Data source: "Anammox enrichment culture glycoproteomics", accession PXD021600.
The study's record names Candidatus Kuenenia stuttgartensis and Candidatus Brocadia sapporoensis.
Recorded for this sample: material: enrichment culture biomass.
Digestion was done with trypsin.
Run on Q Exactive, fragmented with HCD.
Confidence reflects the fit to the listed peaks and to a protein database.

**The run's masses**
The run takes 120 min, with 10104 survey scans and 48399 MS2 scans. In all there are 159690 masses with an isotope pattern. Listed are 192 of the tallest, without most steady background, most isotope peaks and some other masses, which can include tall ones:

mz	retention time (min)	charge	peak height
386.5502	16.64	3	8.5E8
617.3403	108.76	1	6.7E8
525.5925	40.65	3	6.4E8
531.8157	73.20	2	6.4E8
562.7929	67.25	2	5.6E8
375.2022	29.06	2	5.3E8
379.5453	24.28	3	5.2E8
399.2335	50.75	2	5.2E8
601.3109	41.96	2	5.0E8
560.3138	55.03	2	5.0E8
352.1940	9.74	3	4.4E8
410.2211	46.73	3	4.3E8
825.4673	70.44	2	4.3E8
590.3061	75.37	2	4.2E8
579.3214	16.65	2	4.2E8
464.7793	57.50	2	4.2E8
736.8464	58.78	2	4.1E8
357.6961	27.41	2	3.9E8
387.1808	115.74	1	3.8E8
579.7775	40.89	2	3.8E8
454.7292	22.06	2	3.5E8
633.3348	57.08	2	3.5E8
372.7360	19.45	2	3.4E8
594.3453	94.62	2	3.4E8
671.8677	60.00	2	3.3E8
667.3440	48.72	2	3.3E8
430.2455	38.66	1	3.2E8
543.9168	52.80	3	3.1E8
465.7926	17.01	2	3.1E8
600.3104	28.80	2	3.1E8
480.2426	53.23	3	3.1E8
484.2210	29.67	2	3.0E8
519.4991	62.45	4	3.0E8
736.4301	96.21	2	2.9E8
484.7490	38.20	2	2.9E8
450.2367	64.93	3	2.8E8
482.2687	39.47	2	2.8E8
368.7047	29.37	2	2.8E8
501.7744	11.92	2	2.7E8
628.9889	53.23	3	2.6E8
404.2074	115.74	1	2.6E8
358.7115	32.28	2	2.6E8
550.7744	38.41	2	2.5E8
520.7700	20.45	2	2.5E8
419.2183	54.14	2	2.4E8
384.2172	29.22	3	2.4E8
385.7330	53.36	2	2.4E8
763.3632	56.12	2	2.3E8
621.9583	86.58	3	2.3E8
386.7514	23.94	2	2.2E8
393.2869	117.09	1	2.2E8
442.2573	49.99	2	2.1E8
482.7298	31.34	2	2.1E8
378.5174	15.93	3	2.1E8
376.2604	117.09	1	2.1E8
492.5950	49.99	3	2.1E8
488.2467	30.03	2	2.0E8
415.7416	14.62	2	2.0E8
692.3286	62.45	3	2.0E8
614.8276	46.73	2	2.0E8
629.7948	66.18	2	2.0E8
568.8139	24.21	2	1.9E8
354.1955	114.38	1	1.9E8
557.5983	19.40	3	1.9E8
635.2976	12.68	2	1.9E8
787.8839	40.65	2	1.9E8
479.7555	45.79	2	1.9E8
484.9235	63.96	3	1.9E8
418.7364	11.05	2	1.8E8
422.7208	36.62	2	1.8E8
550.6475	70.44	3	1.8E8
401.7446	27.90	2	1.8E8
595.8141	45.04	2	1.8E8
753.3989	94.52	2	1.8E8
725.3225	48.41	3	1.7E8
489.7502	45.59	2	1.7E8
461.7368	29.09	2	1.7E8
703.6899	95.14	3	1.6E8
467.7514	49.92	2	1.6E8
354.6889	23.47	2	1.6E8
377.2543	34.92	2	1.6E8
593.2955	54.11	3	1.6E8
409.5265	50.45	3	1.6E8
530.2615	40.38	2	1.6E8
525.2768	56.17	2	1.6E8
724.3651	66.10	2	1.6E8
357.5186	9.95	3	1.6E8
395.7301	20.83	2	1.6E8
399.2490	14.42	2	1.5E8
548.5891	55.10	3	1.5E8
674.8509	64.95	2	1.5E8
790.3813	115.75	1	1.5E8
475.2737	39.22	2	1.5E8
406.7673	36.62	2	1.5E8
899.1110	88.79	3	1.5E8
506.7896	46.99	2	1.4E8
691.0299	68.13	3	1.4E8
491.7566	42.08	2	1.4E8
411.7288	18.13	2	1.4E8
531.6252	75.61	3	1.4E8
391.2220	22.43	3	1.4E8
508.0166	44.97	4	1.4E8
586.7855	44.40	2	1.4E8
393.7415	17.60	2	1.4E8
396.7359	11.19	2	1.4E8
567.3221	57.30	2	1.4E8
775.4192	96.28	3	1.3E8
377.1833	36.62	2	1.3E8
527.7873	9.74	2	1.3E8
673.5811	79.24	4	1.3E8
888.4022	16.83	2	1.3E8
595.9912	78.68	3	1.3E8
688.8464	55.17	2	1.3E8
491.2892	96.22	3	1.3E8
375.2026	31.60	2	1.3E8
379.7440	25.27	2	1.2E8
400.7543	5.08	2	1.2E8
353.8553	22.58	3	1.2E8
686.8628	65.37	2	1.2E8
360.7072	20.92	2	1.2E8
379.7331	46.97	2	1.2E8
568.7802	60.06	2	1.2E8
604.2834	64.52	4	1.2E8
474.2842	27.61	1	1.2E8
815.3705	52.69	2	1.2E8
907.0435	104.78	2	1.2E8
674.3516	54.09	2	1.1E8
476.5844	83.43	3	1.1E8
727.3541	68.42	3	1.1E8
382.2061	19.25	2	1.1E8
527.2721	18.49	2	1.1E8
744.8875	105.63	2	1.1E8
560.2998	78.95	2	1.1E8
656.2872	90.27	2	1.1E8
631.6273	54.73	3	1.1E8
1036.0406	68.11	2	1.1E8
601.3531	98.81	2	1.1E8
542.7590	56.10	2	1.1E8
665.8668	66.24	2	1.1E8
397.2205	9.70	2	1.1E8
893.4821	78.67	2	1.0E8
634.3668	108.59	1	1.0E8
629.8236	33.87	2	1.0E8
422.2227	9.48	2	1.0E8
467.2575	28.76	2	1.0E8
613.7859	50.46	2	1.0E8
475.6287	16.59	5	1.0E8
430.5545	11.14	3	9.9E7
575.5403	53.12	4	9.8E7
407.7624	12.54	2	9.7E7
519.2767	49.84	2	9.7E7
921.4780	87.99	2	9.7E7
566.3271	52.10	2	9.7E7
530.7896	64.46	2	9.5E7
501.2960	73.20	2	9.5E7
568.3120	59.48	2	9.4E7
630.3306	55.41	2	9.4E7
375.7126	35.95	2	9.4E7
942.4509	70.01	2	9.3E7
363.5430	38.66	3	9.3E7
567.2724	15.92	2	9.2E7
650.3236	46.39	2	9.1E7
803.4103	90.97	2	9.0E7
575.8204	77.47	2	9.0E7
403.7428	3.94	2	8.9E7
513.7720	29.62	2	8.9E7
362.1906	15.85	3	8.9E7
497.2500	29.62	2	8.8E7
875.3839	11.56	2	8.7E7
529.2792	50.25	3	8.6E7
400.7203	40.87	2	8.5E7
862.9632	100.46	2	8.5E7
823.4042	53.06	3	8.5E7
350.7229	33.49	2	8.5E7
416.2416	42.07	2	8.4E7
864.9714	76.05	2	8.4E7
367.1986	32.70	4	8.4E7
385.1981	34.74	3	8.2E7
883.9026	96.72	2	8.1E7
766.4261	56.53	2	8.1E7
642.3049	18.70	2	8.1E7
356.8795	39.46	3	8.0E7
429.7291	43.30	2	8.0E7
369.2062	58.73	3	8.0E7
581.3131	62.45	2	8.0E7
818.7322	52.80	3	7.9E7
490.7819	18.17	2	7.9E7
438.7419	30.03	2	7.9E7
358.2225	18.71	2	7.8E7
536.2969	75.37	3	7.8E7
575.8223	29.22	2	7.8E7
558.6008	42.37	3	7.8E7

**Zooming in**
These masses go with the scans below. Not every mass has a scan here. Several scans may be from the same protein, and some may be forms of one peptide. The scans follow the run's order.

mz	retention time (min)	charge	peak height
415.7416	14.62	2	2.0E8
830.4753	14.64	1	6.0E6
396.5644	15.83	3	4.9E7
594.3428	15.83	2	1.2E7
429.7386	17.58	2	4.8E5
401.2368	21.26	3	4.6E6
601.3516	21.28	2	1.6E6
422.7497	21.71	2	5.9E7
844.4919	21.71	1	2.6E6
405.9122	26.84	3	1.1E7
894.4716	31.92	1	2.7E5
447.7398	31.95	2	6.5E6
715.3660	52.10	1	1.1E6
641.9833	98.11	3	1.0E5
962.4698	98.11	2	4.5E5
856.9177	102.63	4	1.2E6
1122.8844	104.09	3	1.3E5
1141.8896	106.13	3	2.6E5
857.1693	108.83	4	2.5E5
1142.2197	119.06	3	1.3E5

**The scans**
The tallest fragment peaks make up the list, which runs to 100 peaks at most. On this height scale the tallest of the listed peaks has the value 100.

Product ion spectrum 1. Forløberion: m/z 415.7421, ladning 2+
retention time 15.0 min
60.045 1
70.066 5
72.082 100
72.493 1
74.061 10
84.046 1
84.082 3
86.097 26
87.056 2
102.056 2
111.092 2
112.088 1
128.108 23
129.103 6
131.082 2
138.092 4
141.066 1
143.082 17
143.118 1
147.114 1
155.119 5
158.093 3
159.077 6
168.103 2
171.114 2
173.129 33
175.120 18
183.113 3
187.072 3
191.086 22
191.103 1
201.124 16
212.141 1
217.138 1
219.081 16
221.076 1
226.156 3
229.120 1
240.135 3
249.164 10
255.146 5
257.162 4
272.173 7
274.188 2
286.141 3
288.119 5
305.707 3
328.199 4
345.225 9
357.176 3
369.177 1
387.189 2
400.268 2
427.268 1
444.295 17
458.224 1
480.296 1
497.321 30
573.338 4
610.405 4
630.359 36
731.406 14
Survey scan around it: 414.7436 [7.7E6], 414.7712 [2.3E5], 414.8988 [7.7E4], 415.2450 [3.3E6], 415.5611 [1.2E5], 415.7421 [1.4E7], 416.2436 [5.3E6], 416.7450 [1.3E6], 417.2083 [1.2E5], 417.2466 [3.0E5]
Assignment: VTGEVAVR (confidence 99%)
Protein: Hydrazine synthase subunit beta (kuste2859, Q1Q0T4, Kuenenia stuttgartiensis)
Assigned peaks:
175.120  y1
274.188  y2
345.225  y3
444.295  y4
573.338  y5
630.359  y6
731.406  y7
201.124  b2
387.189  b4
158.093  y1-NH3
257.162  y2-NH3
328.199  y3-NH3
427.268  y4-NH3
183.113  b2-H2O
240.135  b3-H2O
369.177  b4-H2O
173.129  a2
131.082  internal-TG-CO
141.066  internal-TG-H2O
143.118  internal-VA-CO
159.077  internal-TG
171.114  internal-VA
187.072  internal-GE
229.120  internal-EV
286.141  internal-GEV
288.119  internal-TGE
357.176  internal-GEVA
72.082  Imm-V
74.061  Imm-T
84.046  Imm-E-H2O
102.056  Imm-E
112.088  Imm-R-NH3

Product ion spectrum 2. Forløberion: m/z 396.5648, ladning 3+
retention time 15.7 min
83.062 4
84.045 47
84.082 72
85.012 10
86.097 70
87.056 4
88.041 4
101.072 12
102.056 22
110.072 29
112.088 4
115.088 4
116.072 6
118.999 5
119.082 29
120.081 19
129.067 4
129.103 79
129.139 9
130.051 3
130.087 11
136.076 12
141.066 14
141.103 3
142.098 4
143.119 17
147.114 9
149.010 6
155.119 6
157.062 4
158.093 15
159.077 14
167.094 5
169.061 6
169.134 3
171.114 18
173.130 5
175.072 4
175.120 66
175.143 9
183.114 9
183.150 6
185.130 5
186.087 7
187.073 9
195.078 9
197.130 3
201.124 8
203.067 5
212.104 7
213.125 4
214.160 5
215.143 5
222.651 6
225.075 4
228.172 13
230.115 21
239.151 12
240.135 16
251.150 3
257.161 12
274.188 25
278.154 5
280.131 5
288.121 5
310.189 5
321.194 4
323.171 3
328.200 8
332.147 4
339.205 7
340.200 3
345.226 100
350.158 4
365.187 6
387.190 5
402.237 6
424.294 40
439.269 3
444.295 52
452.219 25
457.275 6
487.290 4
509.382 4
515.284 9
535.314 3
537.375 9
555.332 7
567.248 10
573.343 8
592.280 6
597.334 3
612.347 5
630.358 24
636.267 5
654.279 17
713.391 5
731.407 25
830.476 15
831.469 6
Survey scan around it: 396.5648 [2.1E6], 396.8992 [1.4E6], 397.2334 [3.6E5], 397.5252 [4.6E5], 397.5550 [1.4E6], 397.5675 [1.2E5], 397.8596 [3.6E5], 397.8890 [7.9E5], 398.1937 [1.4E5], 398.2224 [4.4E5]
Compared with scan 1, this peptide measures about 357.20 Da heavier. The peaks in common include scan 1's y1, y2, y3, y4, y5, y6 and y7.
Assignment: TQKVTGEVAVR (confidence 99%)
Protein: Hydrazine synthase subunit beta (kuste2859, Q1Q0T4, Kuenenia stuttgartiensis)
Assigned peaks:
175.120  y1
274.188  y2
345.226  y3
444.295  y4
222.651  y4^2
573.343  y5
630.358  y6
731.407  y7
830.476  y8
230.115  b2
457.275  b4
158.093  y1-NH3
257.161  y2-NH3
328.200  y3-NH3
555.332  y5-H2O
612.347  y6-H2O
713.391  y7-H2O
212.104  b2-H2O
340.200  b3-H2O
439.269  b4-H2O
597.334  b6-H2O
288.121  internal-TGE
387.190  internal-VTGE
84.045  Imm-E-H2O
84.082  Imm-K-NH3
101.072  Imm-Q
102.056  Imm-E
112.088  Imm-R-NH3

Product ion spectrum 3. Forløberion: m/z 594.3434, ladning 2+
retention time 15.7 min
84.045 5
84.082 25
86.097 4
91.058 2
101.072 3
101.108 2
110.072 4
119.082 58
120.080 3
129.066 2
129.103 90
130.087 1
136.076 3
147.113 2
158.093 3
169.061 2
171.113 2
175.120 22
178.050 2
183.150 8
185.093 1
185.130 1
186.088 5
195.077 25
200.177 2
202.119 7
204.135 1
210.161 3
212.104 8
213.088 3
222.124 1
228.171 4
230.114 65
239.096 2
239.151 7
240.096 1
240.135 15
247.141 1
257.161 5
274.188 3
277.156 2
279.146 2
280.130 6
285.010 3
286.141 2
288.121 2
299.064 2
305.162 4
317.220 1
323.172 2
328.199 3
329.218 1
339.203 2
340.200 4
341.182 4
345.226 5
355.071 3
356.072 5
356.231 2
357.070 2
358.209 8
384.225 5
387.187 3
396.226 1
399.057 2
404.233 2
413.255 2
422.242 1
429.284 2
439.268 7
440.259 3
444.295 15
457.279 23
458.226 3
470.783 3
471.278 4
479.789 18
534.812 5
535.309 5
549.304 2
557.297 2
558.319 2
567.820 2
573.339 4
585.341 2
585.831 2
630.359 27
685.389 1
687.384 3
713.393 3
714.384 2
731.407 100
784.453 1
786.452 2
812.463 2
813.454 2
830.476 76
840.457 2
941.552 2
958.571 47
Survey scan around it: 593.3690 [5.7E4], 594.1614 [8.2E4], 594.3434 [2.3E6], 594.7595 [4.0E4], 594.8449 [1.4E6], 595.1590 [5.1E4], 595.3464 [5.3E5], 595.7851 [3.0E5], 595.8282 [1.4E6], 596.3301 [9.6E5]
The same neutral mass as scan 2, at another charge and at about the same time. The peaks in common include that scan's y1, y2, y3, y4, y5, y6, y7 and y8.
Assignment: TQKVTGEVAVR (confidence 99%)
Protein: Hydrazine synthase subunit beta (kuste2859, Q1Q0T4, Kuenenia stuttgartiensis)
Assigned peaks:
175.120  y1
274.188  y2
345.226  y3
444.295  y4
573.339  y5
630.359  y6
731.407  y7
830.476  y8
958.571  y9
479.789  y9^2
230.114  b2
358.209  b3
457.279  b4
158.093  y1-NH3
257.161  y2-NH3
328.199  y3-NH3
713.393  y7-H2O
714.384  y7-NH3
812.463  y8-H2O
813.454  y8-NH3
941.552  y9-NH3
470.783  y9-H2O^2
471.278  y9-NH3^2
534.812  y10-H2O^2
535.309  y10-NH3^2
212.104  b2-H2O
213.088  b2-NH3
340.200  b3-H2O
341.182  b3-NH3
439.268  b4-H2O
202.119  a2
429.284  a4
585.341  precursor-H2O^2
585.831  precursor-NH3^2
171.113  internal-VA
200.177  internal-KV-CO
228.171  internal-KV
286.141  internal-GEV
288.121  internal-TGE
329.218  internal-KVT
356.231  internal-QKV
387.187  internal-VTGE
84.045  Imm-E-H2O
84.082  Imm-K-NH3
101.072  Imm-Q
101.108  Imm-K

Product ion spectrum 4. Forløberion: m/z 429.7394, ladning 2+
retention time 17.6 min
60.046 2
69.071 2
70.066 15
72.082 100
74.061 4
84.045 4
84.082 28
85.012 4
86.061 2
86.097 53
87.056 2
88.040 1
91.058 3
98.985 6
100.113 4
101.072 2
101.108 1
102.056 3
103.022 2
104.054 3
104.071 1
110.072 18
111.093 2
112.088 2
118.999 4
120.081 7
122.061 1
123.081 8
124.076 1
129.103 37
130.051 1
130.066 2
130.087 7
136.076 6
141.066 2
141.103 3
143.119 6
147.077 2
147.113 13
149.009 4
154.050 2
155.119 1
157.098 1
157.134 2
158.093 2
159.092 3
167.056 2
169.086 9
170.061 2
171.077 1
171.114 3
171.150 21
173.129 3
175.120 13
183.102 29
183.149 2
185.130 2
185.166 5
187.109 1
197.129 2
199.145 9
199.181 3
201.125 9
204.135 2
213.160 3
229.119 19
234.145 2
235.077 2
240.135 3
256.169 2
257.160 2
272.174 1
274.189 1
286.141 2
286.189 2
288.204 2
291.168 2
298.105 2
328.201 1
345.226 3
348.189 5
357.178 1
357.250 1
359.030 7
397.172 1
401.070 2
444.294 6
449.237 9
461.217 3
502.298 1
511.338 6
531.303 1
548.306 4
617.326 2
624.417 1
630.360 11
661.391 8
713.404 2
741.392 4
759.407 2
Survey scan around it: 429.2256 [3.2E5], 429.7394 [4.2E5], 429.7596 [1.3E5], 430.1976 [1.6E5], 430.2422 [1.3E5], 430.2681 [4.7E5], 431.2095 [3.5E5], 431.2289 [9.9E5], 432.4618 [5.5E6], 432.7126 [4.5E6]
Assignment: VT(fo)GEVAVR (confidence 50%); else (fo)-VTGEVAVR (confidence 25%)
Protein: Hydrazine synthase subunit beta (kuste2859, Q1Q0T4, Kuenenia stuttgartiensis), if the peptide is right
Assigned peaks for the leading candidate:
175.120  y1
274.189  y2
345.226  y3
444.294  y4
630.360  y6
759.407  y7
229.119  b2
286.141  b3
158.093  y1-NH3
257.160  y2-NH3
328.201  y3-NH3
741.392  y7-H2O
397.172  b4-H2O
201.125  a2
357.178  internal-GEVA
72.082  Imm-V
84.045  Imm-E-H2O
102.056  Imm-E
112.088  Imm-R-NH3

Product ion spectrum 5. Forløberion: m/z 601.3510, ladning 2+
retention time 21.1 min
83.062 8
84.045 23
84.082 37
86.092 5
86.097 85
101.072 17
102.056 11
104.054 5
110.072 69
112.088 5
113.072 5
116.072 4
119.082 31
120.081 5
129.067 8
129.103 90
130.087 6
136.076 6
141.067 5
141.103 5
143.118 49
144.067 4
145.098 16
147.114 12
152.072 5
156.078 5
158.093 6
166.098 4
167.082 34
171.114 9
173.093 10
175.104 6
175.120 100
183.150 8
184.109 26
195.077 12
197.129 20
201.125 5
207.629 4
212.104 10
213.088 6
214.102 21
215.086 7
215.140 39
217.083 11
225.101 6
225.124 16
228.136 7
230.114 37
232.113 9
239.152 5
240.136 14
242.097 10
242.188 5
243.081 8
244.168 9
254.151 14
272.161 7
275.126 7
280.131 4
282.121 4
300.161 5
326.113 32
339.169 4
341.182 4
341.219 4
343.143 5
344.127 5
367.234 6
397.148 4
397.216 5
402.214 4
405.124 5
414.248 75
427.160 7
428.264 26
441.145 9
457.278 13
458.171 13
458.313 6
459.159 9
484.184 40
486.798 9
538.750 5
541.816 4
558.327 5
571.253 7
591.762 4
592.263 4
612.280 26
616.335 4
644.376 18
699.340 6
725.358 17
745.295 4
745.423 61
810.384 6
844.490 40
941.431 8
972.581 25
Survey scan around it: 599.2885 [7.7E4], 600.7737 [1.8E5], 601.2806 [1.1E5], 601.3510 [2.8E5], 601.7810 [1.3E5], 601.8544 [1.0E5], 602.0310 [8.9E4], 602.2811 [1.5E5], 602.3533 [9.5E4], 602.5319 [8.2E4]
Compared with scan 2, this peptide measures about 14.01 Da heavier. Recurring here: scan 2's b2, b4 and y1. Moved by the same mass: scan 2's y6 to 644.376, y7 to 745.423, y8 to 844.490.
Assignment: TQKVTGE(me)VAVR (confidence 55%)
Protein: Hydrazine synthase subunit beta (kuste2859, Q1Q0T4, Kuenenia stuttgartiensis), if the peptide is right
Assigned peaks:
175.120  y1
644.376  y6
745.423  y7
844.490  y8
972.581  y9
486.798  y9^2
230.114  b2
457.278  b4
558.327  b5
158.093  y1-NH3
541.816  y10-H2O^2
212.104  b2-H2O
213.088  b2-NH3
341.182  b3-NH3
84.045  Imm-Q-NH3
84.082  Imm-K-NH3
101.072  Imm-Q
112.088  Imm-R-NH3

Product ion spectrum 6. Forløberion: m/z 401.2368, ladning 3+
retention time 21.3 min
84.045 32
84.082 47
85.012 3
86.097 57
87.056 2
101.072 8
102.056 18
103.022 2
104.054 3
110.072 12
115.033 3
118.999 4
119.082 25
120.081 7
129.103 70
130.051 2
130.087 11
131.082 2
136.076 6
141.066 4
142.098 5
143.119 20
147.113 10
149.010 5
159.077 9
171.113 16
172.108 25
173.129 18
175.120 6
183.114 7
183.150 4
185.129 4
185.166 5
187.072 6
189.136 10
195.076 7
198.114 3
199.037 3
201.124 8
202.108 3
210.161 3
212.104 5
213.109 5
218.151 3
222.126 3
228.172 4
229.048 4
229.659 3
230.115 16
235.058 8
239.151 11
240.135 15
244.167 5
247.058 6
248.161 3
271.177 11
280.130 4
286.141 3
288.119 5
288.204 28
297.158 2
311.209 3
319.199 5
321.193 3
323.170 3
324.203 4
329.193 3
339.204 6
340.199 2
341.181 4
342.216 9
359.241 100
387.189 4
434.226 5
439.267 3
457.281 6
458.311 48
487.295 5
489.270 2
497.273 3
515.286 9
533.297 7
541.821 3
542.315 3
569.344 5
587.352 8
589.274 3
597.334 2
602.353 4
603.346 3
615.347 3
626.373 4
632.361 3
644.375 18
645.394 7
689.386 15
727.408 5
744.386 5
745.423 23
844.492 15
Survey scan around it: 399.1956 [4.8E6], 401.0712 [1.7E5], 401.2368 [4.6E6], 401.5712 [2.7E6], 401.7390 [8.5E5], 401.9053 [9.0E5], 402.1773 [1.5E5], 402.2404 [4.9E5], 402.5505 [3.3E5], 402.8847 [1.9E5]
Compared with scan 2, the neutral mass is about 14.02 Da heavier. Recurring here: that scan's b2 and b4. Shifted by that mass, divided by the ion's charge: scan 2's y1 to 189.136, y2 to 288.204, y3 to 359.241, y4 to 458.311, y4^2 to 229.659.
Assignment: TQKVTGEVAVR(me) (confidence 90%)
Protein: Hydrazine synthase subunit beta (kuste2859, Q1Q0T4, Kuenenia stuttgartiensis)
Assigned peaks:
189.136  y1
288.204  y2
359.241  y3
458.311  y4
229.659  y4^2
587.352  y5
644.375  y6
745.423  y7
844.492  y8
230.115  b2
457.281  b4
615.347  b6
744.386  b7
172.108  y1-NH3
271.177  y2-NH3
342.216  y3-NH3
569.344  y5-H2O
727.408  y7-H2O
541.821  y10-H2O^2
542.315  y10-NH3^2
212.104  b2-H2O
340.199  b3-H2O
341.181  b3-NH3
439.267  b4-H2O
597.334  b6-H2O
286.141  internal-GEV
288.119  internal-TGE
387.189  internal-VTGE
84.045  Imm-E-H2O
84.082  Imm-K-NH3
101.072  Imm-Q
102.056  Imm-E

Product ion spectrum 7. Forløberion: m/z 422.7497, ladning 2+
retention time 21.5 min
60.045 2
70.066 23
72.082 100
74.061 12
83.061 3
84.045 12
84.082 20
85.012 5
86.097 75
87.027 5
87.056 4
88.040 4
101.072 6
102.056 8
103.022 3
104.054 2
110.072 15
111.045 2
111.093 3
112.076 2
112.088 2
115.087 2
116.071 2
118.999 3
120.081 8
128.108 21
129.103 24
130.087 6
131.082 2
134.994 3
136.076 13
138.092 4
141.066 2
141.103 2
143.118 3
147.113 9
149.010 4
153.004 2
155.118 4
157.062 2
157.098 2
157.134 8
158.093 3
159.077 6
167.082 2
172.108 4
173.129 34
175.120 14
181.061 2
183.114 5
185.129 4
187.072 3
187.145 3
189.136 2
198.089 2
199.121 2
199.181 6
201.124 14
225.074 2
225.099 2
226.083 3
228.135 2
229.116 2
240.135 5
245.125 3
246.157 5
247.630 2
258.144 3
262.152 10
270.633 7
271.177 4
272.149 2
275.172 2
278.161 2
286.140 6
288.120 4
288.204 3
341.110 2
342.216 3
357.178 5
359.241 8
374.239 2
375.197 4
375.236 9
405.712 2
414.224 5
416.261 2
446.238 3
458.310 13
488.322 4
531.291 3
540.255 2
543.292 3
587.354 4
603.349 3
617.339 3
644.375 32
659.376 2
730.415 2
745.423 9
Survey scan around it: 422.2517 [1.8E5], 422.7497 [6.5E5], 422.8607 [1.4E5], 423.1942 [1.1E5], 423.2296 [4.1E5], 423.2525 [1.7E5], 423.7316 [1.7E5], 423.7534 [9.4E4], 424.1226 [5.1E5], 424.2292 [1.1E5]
Relative to scan 1, the neutral mass is about 14.02 Da heavier. The peaks in common include that scan's b2. Shifted by that mass: that scan's y1 to 189.136, y2 to 288.204, y3 to 359.241, y4 to 458.310, y5 to 587.354.
Assignment: VTGEVAVR(me) (confidence 75%)
Protein: Hydrazine synthase subunit beta (kuste2859, Q1Q0T4, Kuenenia stuttgartiensis), if the peptide is right
Assigned peaks:
189.136  y1
288.204  y2
359.241  y3
458.310  y4
587.354  y5
644.375  y6
745.423  y7
201.124  b2
258.144  b3
172.108  y1-NH3
271.177  y2-NH3
342.216  y3-NH3
183.114  b2-H2O
240.135  b3-H2O
173.129  a2
286.140  internal-GEV
288.120  internal-TGE
357.178  internal-GEVA
72.082  Imm-V
74.061  Imm-T
84.045  Imm-E-H2O
102.056  Imm-E

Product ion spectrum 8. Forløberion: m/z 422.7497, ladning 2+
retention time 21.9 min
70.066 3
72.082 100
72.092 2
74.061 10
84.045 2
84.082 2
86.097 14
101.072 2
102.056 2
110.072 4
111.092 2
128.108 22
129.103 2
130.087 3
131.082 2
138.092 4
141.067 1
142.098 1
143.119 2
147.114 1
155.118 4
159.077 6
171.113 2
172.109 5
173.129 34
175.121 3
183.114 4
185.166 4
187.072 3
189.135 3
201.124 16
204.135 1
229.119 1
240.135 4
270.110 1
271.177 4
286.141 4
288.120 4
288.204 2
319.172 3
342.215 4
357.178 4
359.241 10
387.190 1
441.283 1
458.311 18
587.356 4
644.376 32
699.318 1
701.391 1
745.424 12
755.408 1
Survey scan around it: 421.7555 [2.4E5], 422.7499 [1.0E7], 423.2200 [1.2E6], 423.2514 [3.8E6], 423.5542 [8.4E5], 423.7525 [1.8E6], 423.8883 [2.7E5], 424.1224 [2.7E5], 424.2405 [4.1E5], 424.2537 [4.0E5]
Against scan 1, this peptide measures about 14.02 Da heavier. Shared peaks include that scan's b2 and b4. Shifted by that mass: that scan's y1 to 189.135, y2 to 288.204, y3 to 359.241, y4 to 458.311, y5 to 587.356.
Assignment: VTGEVAVR(me) (confidence 90%)
Protein: Hydrazine synthase subunit beta (kuste2859, Q1Q0T4, Kuenenia stuttgartiensis)
Assigned peaks:
189.135  y1
288.204  y2
359.241  y3
458.311  y4
587.356  y5
644.376  y6
745.424  y7
201.124  b2
387.190  b4
172.109  y1-NH3
271.177  y2-NH3
342.215  y3-NH3
441.283  y4-NH3
183.114  b2-H2O
240.135  b3-H2O
173.129  a2
131.082  internal-TG-CO
141.067  internal-TG-H2O
143.119  internal-VA-CO
159.077  internal-TG
171.113  internal-VA
187.072  internal-GE
229.119  internal-EV
270.110  internal-TGE-H2O
286.141  internal-GEV
288.120  internal-TGE
357.178  internal-GEVA
72.082  Imm-V
74.061  Imm-T
84.045  Imm-E-H2O
102.056  Imm-E

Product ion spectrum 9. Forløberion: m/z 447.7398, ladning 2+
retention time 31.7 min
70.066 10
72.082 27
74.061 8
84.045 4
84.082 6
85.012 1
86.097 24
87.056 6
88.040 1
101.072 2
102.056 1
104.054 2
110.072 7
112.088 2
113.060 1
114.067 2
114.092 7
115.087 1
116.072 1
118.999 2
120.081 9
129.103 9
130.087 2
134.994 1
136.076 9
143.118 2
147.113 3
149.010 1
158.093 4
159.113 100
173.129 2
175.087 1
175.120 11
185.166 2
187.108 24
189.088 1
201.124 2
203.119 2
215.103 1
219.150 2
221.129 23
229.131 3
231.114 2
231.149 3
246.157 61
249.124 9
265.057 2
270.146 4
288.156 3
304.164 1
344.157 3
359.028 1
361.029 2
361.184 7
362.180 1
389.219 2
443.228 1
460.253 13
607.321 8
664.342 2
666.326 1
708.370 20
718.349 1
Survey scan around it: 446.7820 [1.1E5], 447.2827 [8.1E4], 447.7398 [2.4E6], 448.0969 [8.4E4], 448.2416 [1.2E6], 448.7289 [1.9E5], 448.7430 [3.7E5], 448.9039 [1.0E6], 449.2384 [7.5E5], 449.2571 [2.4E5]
Assignment: SVTFVDAR (confidence 99%)
Protein: Hydrazine synthase subunit beta (kuste2859, Q1Q0T4, Kuenenia stuttgartiensis)
Assigned peaks:
175.120  y1
246.157  y2
361.184  y3
460.253  y4
607.321  y5
304.164  y5^2
708.370  y6
187.108  b2
288.156  b3
158.093  y1-NH3
229.131  y2-NH3
344.157  y3-NH3
443.228  y4-NH3
270.146  b3-H2O
159.113  a2
173.129  internal-VT-CO
201.124  internal-VT
215.103  internal-VD
221.129  internal-TF-CO
231.114  internal-TF-H2O
249.124  internal-TF
72.082  Imm-V
74.061  Imm-T
88.040  Imm-D
112.088  Imm-R-NH3
120.081  Imm-F

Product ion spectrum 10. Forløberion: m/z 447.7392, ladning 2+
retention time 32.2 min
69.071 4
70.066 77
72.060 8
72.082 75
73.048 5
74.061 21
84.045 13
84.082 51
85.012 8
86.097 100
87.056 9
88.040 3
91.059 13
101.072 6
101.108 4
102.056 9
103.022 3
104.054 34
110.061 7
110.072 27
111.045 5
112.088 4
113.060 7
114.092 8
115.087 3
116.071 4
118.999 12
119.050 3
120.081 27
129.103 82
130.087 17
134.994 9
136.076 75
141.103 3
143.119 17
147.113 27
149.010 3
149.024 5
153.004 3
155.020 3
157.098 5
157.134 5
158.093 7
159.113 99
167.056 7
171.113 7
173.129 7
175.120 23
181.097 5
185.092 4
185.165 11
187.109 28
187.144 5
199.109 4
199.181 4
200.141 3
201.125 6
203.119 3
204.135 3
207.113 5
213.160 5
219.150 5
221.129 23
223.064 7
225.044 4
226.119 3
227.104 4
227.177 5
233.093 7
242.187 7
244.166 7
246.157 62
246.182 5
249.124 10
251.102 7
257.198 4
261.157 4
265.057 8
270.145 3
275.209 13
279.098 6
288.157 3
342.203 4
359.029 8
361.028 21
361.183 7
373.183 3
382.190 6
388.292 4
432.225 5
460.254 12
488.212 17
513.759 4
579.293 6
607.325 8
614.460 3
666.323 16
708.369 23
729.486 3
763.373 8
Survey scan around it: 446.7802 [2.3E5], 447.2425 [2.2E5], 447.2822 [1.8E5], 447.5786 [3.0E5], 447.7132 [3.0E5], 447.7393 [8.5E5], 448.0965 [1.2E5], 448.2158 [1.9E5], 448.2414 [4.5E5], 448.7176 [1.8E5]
Same precursor as scan 9 and at about the same time. The peaks in common include scan 9's b2, b3, y1, y2, y3, y4, y5 and y6.
Assignment: SVTFVDAR (confidence 99%)
Protein: Hydrazine synthase subunit beta (kuste2859, Q1Q0T4, Kuenenia stuttgartiensis)
Assigned peaks:
175.120  y1
246.157  y2
361.183  y3
460.254  y4
607.325  y5
708.369  y6
187.109  b2
288.157  b3
158.093  y1-NH3
270.145  b3-H2O
159.113  a2
72.082  Imm-V
74.061  Imm-T
88.040  Imm-D
112.088  Imm-R-NH3
120.081  Imm-F

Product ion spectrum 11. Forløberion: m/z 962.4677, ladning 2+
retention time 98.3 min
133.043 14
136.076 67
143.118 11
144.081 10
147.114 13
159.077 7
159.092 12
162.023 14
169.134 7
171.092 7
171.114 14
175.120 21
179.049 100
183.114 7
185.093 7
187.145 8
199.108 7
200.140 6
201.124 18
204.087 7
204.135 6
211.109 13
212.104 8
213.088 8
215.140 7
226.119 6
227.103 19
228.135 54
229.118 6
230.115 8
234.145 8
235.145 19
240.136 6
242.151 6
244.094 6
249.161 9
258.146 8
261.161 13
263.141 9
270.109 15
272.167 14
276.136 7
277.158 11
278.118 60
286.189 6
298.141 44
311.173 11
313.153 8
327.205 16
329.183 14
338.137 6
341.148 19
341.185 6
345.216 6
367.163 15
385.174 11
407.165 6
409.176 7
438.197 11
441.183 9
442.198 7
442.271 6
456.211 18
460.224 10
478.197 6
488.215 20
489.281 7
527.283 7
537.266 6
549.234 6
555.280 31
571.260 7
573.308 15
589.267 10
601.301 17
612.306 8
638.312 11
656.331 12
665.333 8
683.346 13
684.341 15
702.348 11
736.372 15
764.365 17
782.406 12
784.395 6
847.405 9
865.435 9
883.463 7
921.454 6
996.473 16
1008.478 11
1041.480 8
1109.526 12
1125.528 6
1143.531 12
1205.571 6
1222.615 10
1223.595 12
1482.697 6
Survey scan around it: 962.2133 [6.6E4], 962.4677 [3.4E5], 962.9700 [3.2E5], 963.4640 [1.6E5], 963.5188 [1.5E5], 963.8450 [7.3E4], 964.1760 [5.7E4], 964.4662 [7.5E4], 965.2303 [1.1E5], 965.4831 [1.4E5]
Assignment: VQPEASAVTPDGAFLYVC(cam) (confidence 99%)
Protein: Hydrazine synthase subunit beta (kuste2859, Q1Q0T4, Kuenenia stuttgartiensis)
Assigned peaks:
179.049  y1
278.118  y2
441.183  y3
1041.480  y9
228.135  b2
612.306  b6
683.346  b7
782.406  b8
883.463  b9
1223.595  b13
211.109  b2-NH3
665.333  b7-H2O
865.435  b9-H2O
1205.571  b13-H2O
200.140  a2
212.104  internal-ASA-H2O
230.115  internal-ASA
240.136  internal-SAV-H2O
244.094  internal-DGA
258.146  internal-SAV
270.109  internal-PDG
276.136  internal-GAF
298.141  internal-PEA
329.183  internal-ASAV
341.148  internal-PDGA
385.174  internal-PEAS
456.211  internal-PEASA
488.215  internal-PDGAF
555.280  internal-PEASAV
601.301  internal-PDGAFL
133.043  Imm-C(cam)
136.076  Imm-Y

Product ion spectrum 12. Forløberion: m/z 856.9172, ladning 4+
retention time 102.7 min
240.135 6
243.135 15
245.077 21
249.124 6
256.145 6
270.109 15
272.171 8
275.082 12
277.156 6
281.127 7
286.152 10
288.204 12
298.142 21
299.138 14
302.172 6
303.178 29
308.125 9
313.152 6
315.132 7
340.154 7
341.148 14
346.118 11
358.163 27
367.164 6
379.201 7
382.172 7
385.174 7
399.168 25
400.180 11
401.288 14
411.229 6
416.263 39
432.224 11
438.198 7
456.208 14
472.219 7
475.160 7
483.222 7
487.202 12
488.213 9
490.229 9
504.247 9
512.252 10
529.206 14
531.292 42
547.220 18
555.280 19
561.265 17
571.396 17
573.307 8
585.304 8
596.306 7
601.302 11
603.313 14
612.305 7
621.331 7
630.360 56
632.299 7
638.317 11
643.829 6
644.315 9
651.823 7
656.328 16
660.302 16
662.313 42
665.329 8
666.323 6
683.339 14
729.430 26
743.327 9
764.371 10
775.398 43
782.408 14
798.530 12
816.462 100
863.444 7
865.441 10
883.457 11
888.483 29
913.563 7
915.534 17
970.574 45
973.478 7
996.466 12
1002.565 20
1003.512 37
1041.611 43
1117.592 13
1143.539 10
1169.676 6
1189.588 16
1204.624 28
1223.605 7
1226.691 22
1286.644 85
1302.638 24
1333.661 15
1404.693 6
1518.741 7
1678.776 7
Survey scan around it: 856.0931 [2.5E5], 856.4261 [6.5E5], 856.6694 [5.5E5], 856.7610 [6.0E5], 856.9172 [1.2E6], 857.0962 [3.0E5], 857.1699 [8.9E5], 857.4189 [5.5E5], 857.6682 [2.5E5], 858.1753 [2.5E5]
Assignment: VQPEASAVTPDGAFLYVC(cam)NAESDSVSVVDIQR at M+1 (confidence 95%)
Protein: Hydrazine synthase subunit beta (kuste2859, Q1Q0T4, Kuenenia stuttgartiensis)
Assigned peaks:
303.178  y2
416.263  y3
531.292  y4
630.360  y5
729.430  y6
816.462  y7
915.534  y8
1002.565  y9
1117.592  y10
1204.624  y11
1333.661  y12
1404.693  y13
1518.741  y14
1678.776  y15
612.305  b6
683.339  b7
782.408  b8
883.457  b9
1223.605  b13
286.152  y2-NH3
665.329  b7-H2O
865.441  b9-H2O
270.109  internal-PDG
298.142  internal-PEA
315.132  internal-NAE
341.148  internal-PDGA
346.118  internal-C(cam)NA
385.174  internal-PEAS
456.208  internal-PEASA
475.160  internal-C(cam)NAE
488.213  internal-PDGAF
555.280  internal-PEASAV
601.302  internal-PDGAFL

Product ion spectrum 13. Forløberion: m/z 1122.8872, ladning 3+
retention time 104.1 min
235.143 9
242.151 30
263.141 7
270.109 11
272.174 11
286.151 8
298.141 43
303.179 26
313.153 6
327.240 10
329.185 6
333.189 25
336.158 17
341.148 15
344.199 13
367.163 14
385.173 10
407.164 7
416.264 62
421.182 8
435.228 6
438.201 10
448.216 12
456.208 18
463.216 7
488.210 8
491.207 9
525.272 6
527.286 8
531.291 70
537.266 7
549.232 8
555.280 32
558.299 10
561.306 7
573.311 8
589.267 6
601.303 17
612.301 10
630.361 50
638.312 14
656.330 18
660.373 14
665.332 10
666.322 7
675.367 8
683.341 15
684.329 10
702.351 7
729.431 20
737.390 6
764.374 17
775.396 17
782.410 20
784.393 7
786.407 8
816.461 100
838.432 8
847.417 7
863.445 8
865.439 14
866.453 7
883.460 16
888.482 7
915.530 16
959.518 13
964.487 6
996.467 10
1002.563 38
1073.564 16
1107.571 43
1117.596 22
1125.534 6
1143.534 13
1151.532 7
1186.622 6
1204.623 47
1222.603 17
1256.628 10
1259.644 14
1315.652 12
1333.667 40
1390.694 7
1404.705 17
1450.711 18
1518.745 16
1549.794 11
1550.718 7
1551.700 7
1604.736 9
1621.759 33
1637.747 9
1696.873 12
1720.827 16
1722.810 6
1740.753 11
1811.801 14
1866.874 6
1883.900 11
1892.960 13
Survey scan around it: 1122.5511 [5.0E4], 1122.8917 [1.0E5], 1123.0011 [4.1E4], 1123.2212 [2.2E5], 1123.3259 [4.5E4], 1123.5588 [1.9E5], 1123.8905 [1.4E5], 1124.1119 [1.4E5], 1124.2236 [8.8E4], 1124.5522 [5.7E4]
Compared with scan 11, this peptide measures about 1442.72 Da heavier. Shared peaks include scan 11's b6, b7, b8 and b9. Moved by the same mass: scan 11's y1 to 1621.759 (y15 here), y2 to 1720.827 (y16 here), y3 to 1883.900 (y17 here).
Assignment: VQPEASAVTPDGAFLYVCNAESDSVSVVDIQR (confidence 99%)
Protein: Hydrazine synthase subunit beta (kuste2859, Q1Q0T4, Kuenenia stuttgartiensis)
Assigned peaks:
303.179  y2
416.264  y3
531.291  y4
630.361  y5
729.431  y6
816.461  y7
915.530  y8
1002.563  y9
1117.596  y10
1204.623  y11
1333.667  y12
1404.705  y13
1518.745  y14
1621.759  y15
1720.827  y16
1883.900  y17
525.272  b5
612.301  b6
683.341  b7
782.410  b8
883.460  b9
286.151  y2-NH3
1186.622  y11-H2O
1315.652  y12-H2O
1604.736  y15-NH3
1866.874  y17-NH3
665.332  b7-H2O
865.439  b9-H2O
242.151  internal-IQ
263.141  internal-YV
270.109  internal-PDG
298.141  internal-PEA
329.185  internal-ASAV
341.148  internal-PDGA
385.173  internal-PEAS
456.208  internal-PEASA
555.280  internal-PEASAV
601.303  internal-PDGAFL

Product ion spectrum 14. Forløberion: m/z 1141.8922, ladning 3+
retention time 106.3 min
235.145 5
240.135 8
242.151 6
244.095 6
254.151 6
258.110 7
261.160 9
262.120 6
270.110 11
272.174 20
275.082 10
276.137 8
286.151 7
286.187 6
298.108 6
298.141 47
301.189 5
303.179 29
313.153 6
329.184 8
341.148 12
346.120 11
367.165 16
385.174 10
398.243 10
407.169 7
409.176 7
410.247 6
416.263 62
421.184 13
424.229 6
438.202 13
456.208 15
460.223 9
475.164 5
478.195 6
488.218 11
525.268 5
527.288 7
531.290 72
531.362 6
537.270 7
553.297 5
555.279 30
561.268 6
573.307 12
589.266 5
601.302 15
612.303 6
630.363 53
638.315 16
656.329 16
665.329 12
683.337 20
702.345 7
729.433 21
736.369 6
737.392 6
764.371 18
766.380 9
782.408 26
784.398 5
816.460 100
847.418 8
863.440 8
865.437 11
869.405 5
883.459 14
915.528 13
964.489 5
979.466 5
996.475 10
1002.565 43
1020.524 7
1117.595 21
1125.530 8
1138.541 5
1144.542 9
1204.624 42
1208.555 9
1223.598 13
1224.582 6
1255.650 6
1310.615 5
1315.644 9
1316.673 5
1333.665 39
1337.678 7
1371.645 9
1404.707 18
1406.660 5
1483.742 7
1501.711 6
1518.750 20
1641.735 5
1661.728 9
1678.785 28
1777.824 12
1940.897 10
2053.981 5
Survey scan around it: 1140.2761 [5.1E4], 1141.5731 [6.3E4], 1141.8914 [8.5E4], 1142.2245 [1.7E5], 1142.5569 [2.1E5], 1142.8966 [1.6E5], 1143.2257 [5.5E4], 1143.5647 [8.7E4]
Relative to scan 13, this peptide measures about 57.02 Da heavier. Recurring here: scan 13's y7, y8, y9, y10, y11, y12, y13 and y14. Shifted by that mass: that scan's y15 to 1678.785, y16 to 1777.824, y17 to 1940.897.
Assignment: VQPEASAVTPDGAFLYVC(cam)NAESDSVSVVDIQR (confidence 99%)
Protein: Hydrazine synthase subunit beta (kuste2859, Q1Q0T4, Kuenenia stuttgartiensis)
Assigned peaks:
303.179  y2
416.263  y3
531.290  y4
630.363  y5
729.433  y6
816.460  y7
915.528  y8
1002.565  y9
1117.595  y10
1204.624  y11
1333.665  y12
1404.707  y13
1518.750  y14
1678.785  y15
1777.824  y16
1940.897  y17
2053.981  y18
1406.660  y26^2
525.268  b5
612.303  b6
683.337  b7
782.408  b8
883.459  b9
1223.598  b13
1483.742  b15
286.151  y2-NH3
1315.644  y12-H2O
1501.711  y14-NH3
1661.728  y15-NH3
665.329  b7-H2O
865.437  b9-H2O
242.151  internal-IQ
244.095  internal-DGA
261.160  internal-FL
270.110  internal-PDG
275.082  internal-C(cam)N
276.137  internal-GAF
298.141  internal-PEA
329.184  internal-ASAV
341.148  internal-PDGA
346.120  internal-C(cam)NA
385.174  internal-PEAS
456.208  internal-PEASA
475.164  internal-C(cam)NAE
488.218  internal-PDGAF
555.279  internal-PEASAV
601.302  internal-PDGAFL

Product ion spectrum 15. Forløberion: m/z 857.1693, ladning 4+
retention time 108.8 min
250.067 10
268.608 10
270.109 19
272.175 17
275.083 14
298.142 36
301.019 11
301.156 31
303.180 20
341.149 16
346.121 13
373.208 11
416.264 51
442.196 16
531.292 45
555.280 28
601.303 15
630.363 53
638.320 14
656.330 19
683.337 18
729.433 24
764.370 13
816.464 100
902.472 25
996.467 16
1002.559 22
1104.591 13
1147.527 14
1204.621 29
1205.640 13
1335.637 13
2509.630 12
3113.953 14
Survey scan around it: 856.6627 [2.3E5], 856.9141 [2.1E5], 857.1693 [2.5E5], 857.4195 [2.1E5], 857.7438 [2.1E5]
Assignment: VQPEASAVTPDGAFLYVC(cam)NAESDSVSVVDIQR at M+2 (confidence 80%); else VQPEASAVTPDGAFLYVC(cam)N(deam)AESDSVSVVDIQR at M+1 (confidence 10%)
Protein: Hydrazine synthase subunit beta (kuste2859, Q1Q0T4, Kuenenia stuttgartiensis)
Assigned peaks for the leading candidate:
303.180  y2
416.264  y3
531.292  y4
630.363  y5
729.433  y6
816.464  y7
1002.559  y9
1204.621  y11
683.337  b7
270.109  internal-PDG
275.083  internal-C(cam)N
298.142  internal-PEA
341.149  internal-PDGA
346.121  internal-C(cam)NA
373.208  internal-SVSV
555.280  internal-PEASAV
601.303  internal-PDGAFL

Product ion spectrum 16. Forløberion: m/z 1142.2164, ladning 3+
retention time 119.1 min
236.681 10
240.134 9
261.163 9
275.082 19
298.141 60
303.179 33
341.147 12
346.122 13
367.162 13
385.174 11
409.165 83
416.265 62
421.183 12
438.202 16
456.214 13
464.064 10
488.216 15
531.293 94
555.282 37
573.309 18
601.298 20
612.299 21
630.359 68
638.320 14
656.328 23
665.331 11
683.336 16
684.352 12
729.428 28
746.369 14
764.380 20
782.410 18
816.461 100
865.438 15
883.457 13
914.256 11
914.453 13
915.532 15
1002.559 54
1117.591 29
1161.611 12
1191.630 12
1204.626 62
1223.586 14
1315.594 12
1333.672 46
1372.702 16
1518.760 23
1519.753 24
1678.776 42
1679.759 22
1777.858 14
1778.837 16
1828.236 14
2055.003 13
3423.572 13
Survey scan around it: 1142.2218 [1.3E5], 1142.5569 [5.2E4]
Assignment: VQPEASAVTPDGAFLYVC(cam)N(deam)AESDSVSVVDIQR (confidence 40%); else VQPEASAVTPDGAFLYVC(cam)NAESDSVSVVDIQR at M+1 (confidence 30%)
Protein: Hydrazine synthase subunit beta (kuste2859, Q1Q0T4, Kuenenia stuttgartiensis), if the peptide is right
Assigned peaks for the leading candidate:
303.179  y2
416.265  y3
531.293  y4
630.359  y5
729.428  y6
816.461  y7
915.532  y8
1002.559  y9
1117.591  y10
1204.626  y11
1333.672  y12
1519.753  y14
1679.759  y15
1778.837  y16
2055.003  y18
612.299  b6
683.336  b7
782.410  b8
883.457  b9
1223.586  b13
665.331  b7-H2O
865.438  b9-H2O
261.163  internal-FL
298.141  internal-PEA
341.147  internal-PDGA
385.174  internal-PEAS
456.214  internal-PEASA
488.216  internal-PDGAF
555.282  internal-PEASAV
601.298  internal-PDGAFL

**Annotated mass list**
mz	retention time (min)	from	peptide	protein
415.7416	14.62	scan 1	VTGEVAVR	kuste2859
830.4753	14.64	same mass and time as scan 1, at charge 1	VTGEVAVR	kuste2859
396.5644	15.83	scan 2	TQKVTGEVAVR	kuste2859
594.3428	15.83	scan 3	TQKVTGEVAVR	kuste2859
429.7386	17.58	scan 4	VT(fo)GEVAVR (only a guess)	kuste2859, if the peptide is right
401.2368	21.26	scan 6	TQKVTGEVAVR(me)	kuste2859
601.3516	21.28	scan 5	TQKVTGE(me)VAVR (uncertain)	kuste2859, if the peptide is right
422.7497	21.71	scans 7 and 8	VTGEVAVR(me)	kuste2859
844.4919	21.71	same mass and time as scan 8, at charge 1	VTGEVAVR(me)	kuste2859
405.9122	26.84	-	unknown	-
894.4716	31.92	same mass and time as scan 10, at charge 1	SVTFVDAR	kuste2859
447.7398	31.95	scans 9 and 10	SVTFVDAR	kuste2859
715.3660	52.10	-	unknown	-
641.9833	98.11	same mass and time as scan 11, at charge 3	VQPEASAVTPDGAFLYVC(cam)	kuste2859
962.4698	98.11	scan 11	VQPEASAVTPDGAFLYVC(cam)	kuste2859
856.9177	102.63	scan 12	VQPEASAVTPDGAFLYVC(cam)NAESDSVSVVDIQR at M+1	kuste2859
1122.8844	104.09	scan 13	VQPEASAVTPDGAFLYVCNAESDSVSVVDIQR	kuste2859
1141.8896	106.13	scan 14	VQPEASAVTPDGAFLYVC(cam)NAESDSVSVVDIQR	kuste2859
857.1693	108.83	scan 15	VQPEASAVTPDGAFLYVC(cam)NAESDSVSVVDIQR at M+2 (uncertain)	kuste2859
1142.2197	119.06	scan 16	VQPEASAVTPDGAFLYVC(cam)N(deam)AESDSVSVVDIQR (only a guess)	kuste2859, if the peptide is right

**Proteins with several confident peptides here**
- Scans 1, 2, 3, 6, 8, 9, 10, 11, 12, 13, 14 and 15: 5 peptides of Hydrazine synthase subunit beta (kuste2859, Q1Q0T4, Kuenenia stuttgartiensis). These scans cover residues 70-120 of its 386 residues. Scans 4, 5, 7 and 16 may belong here too.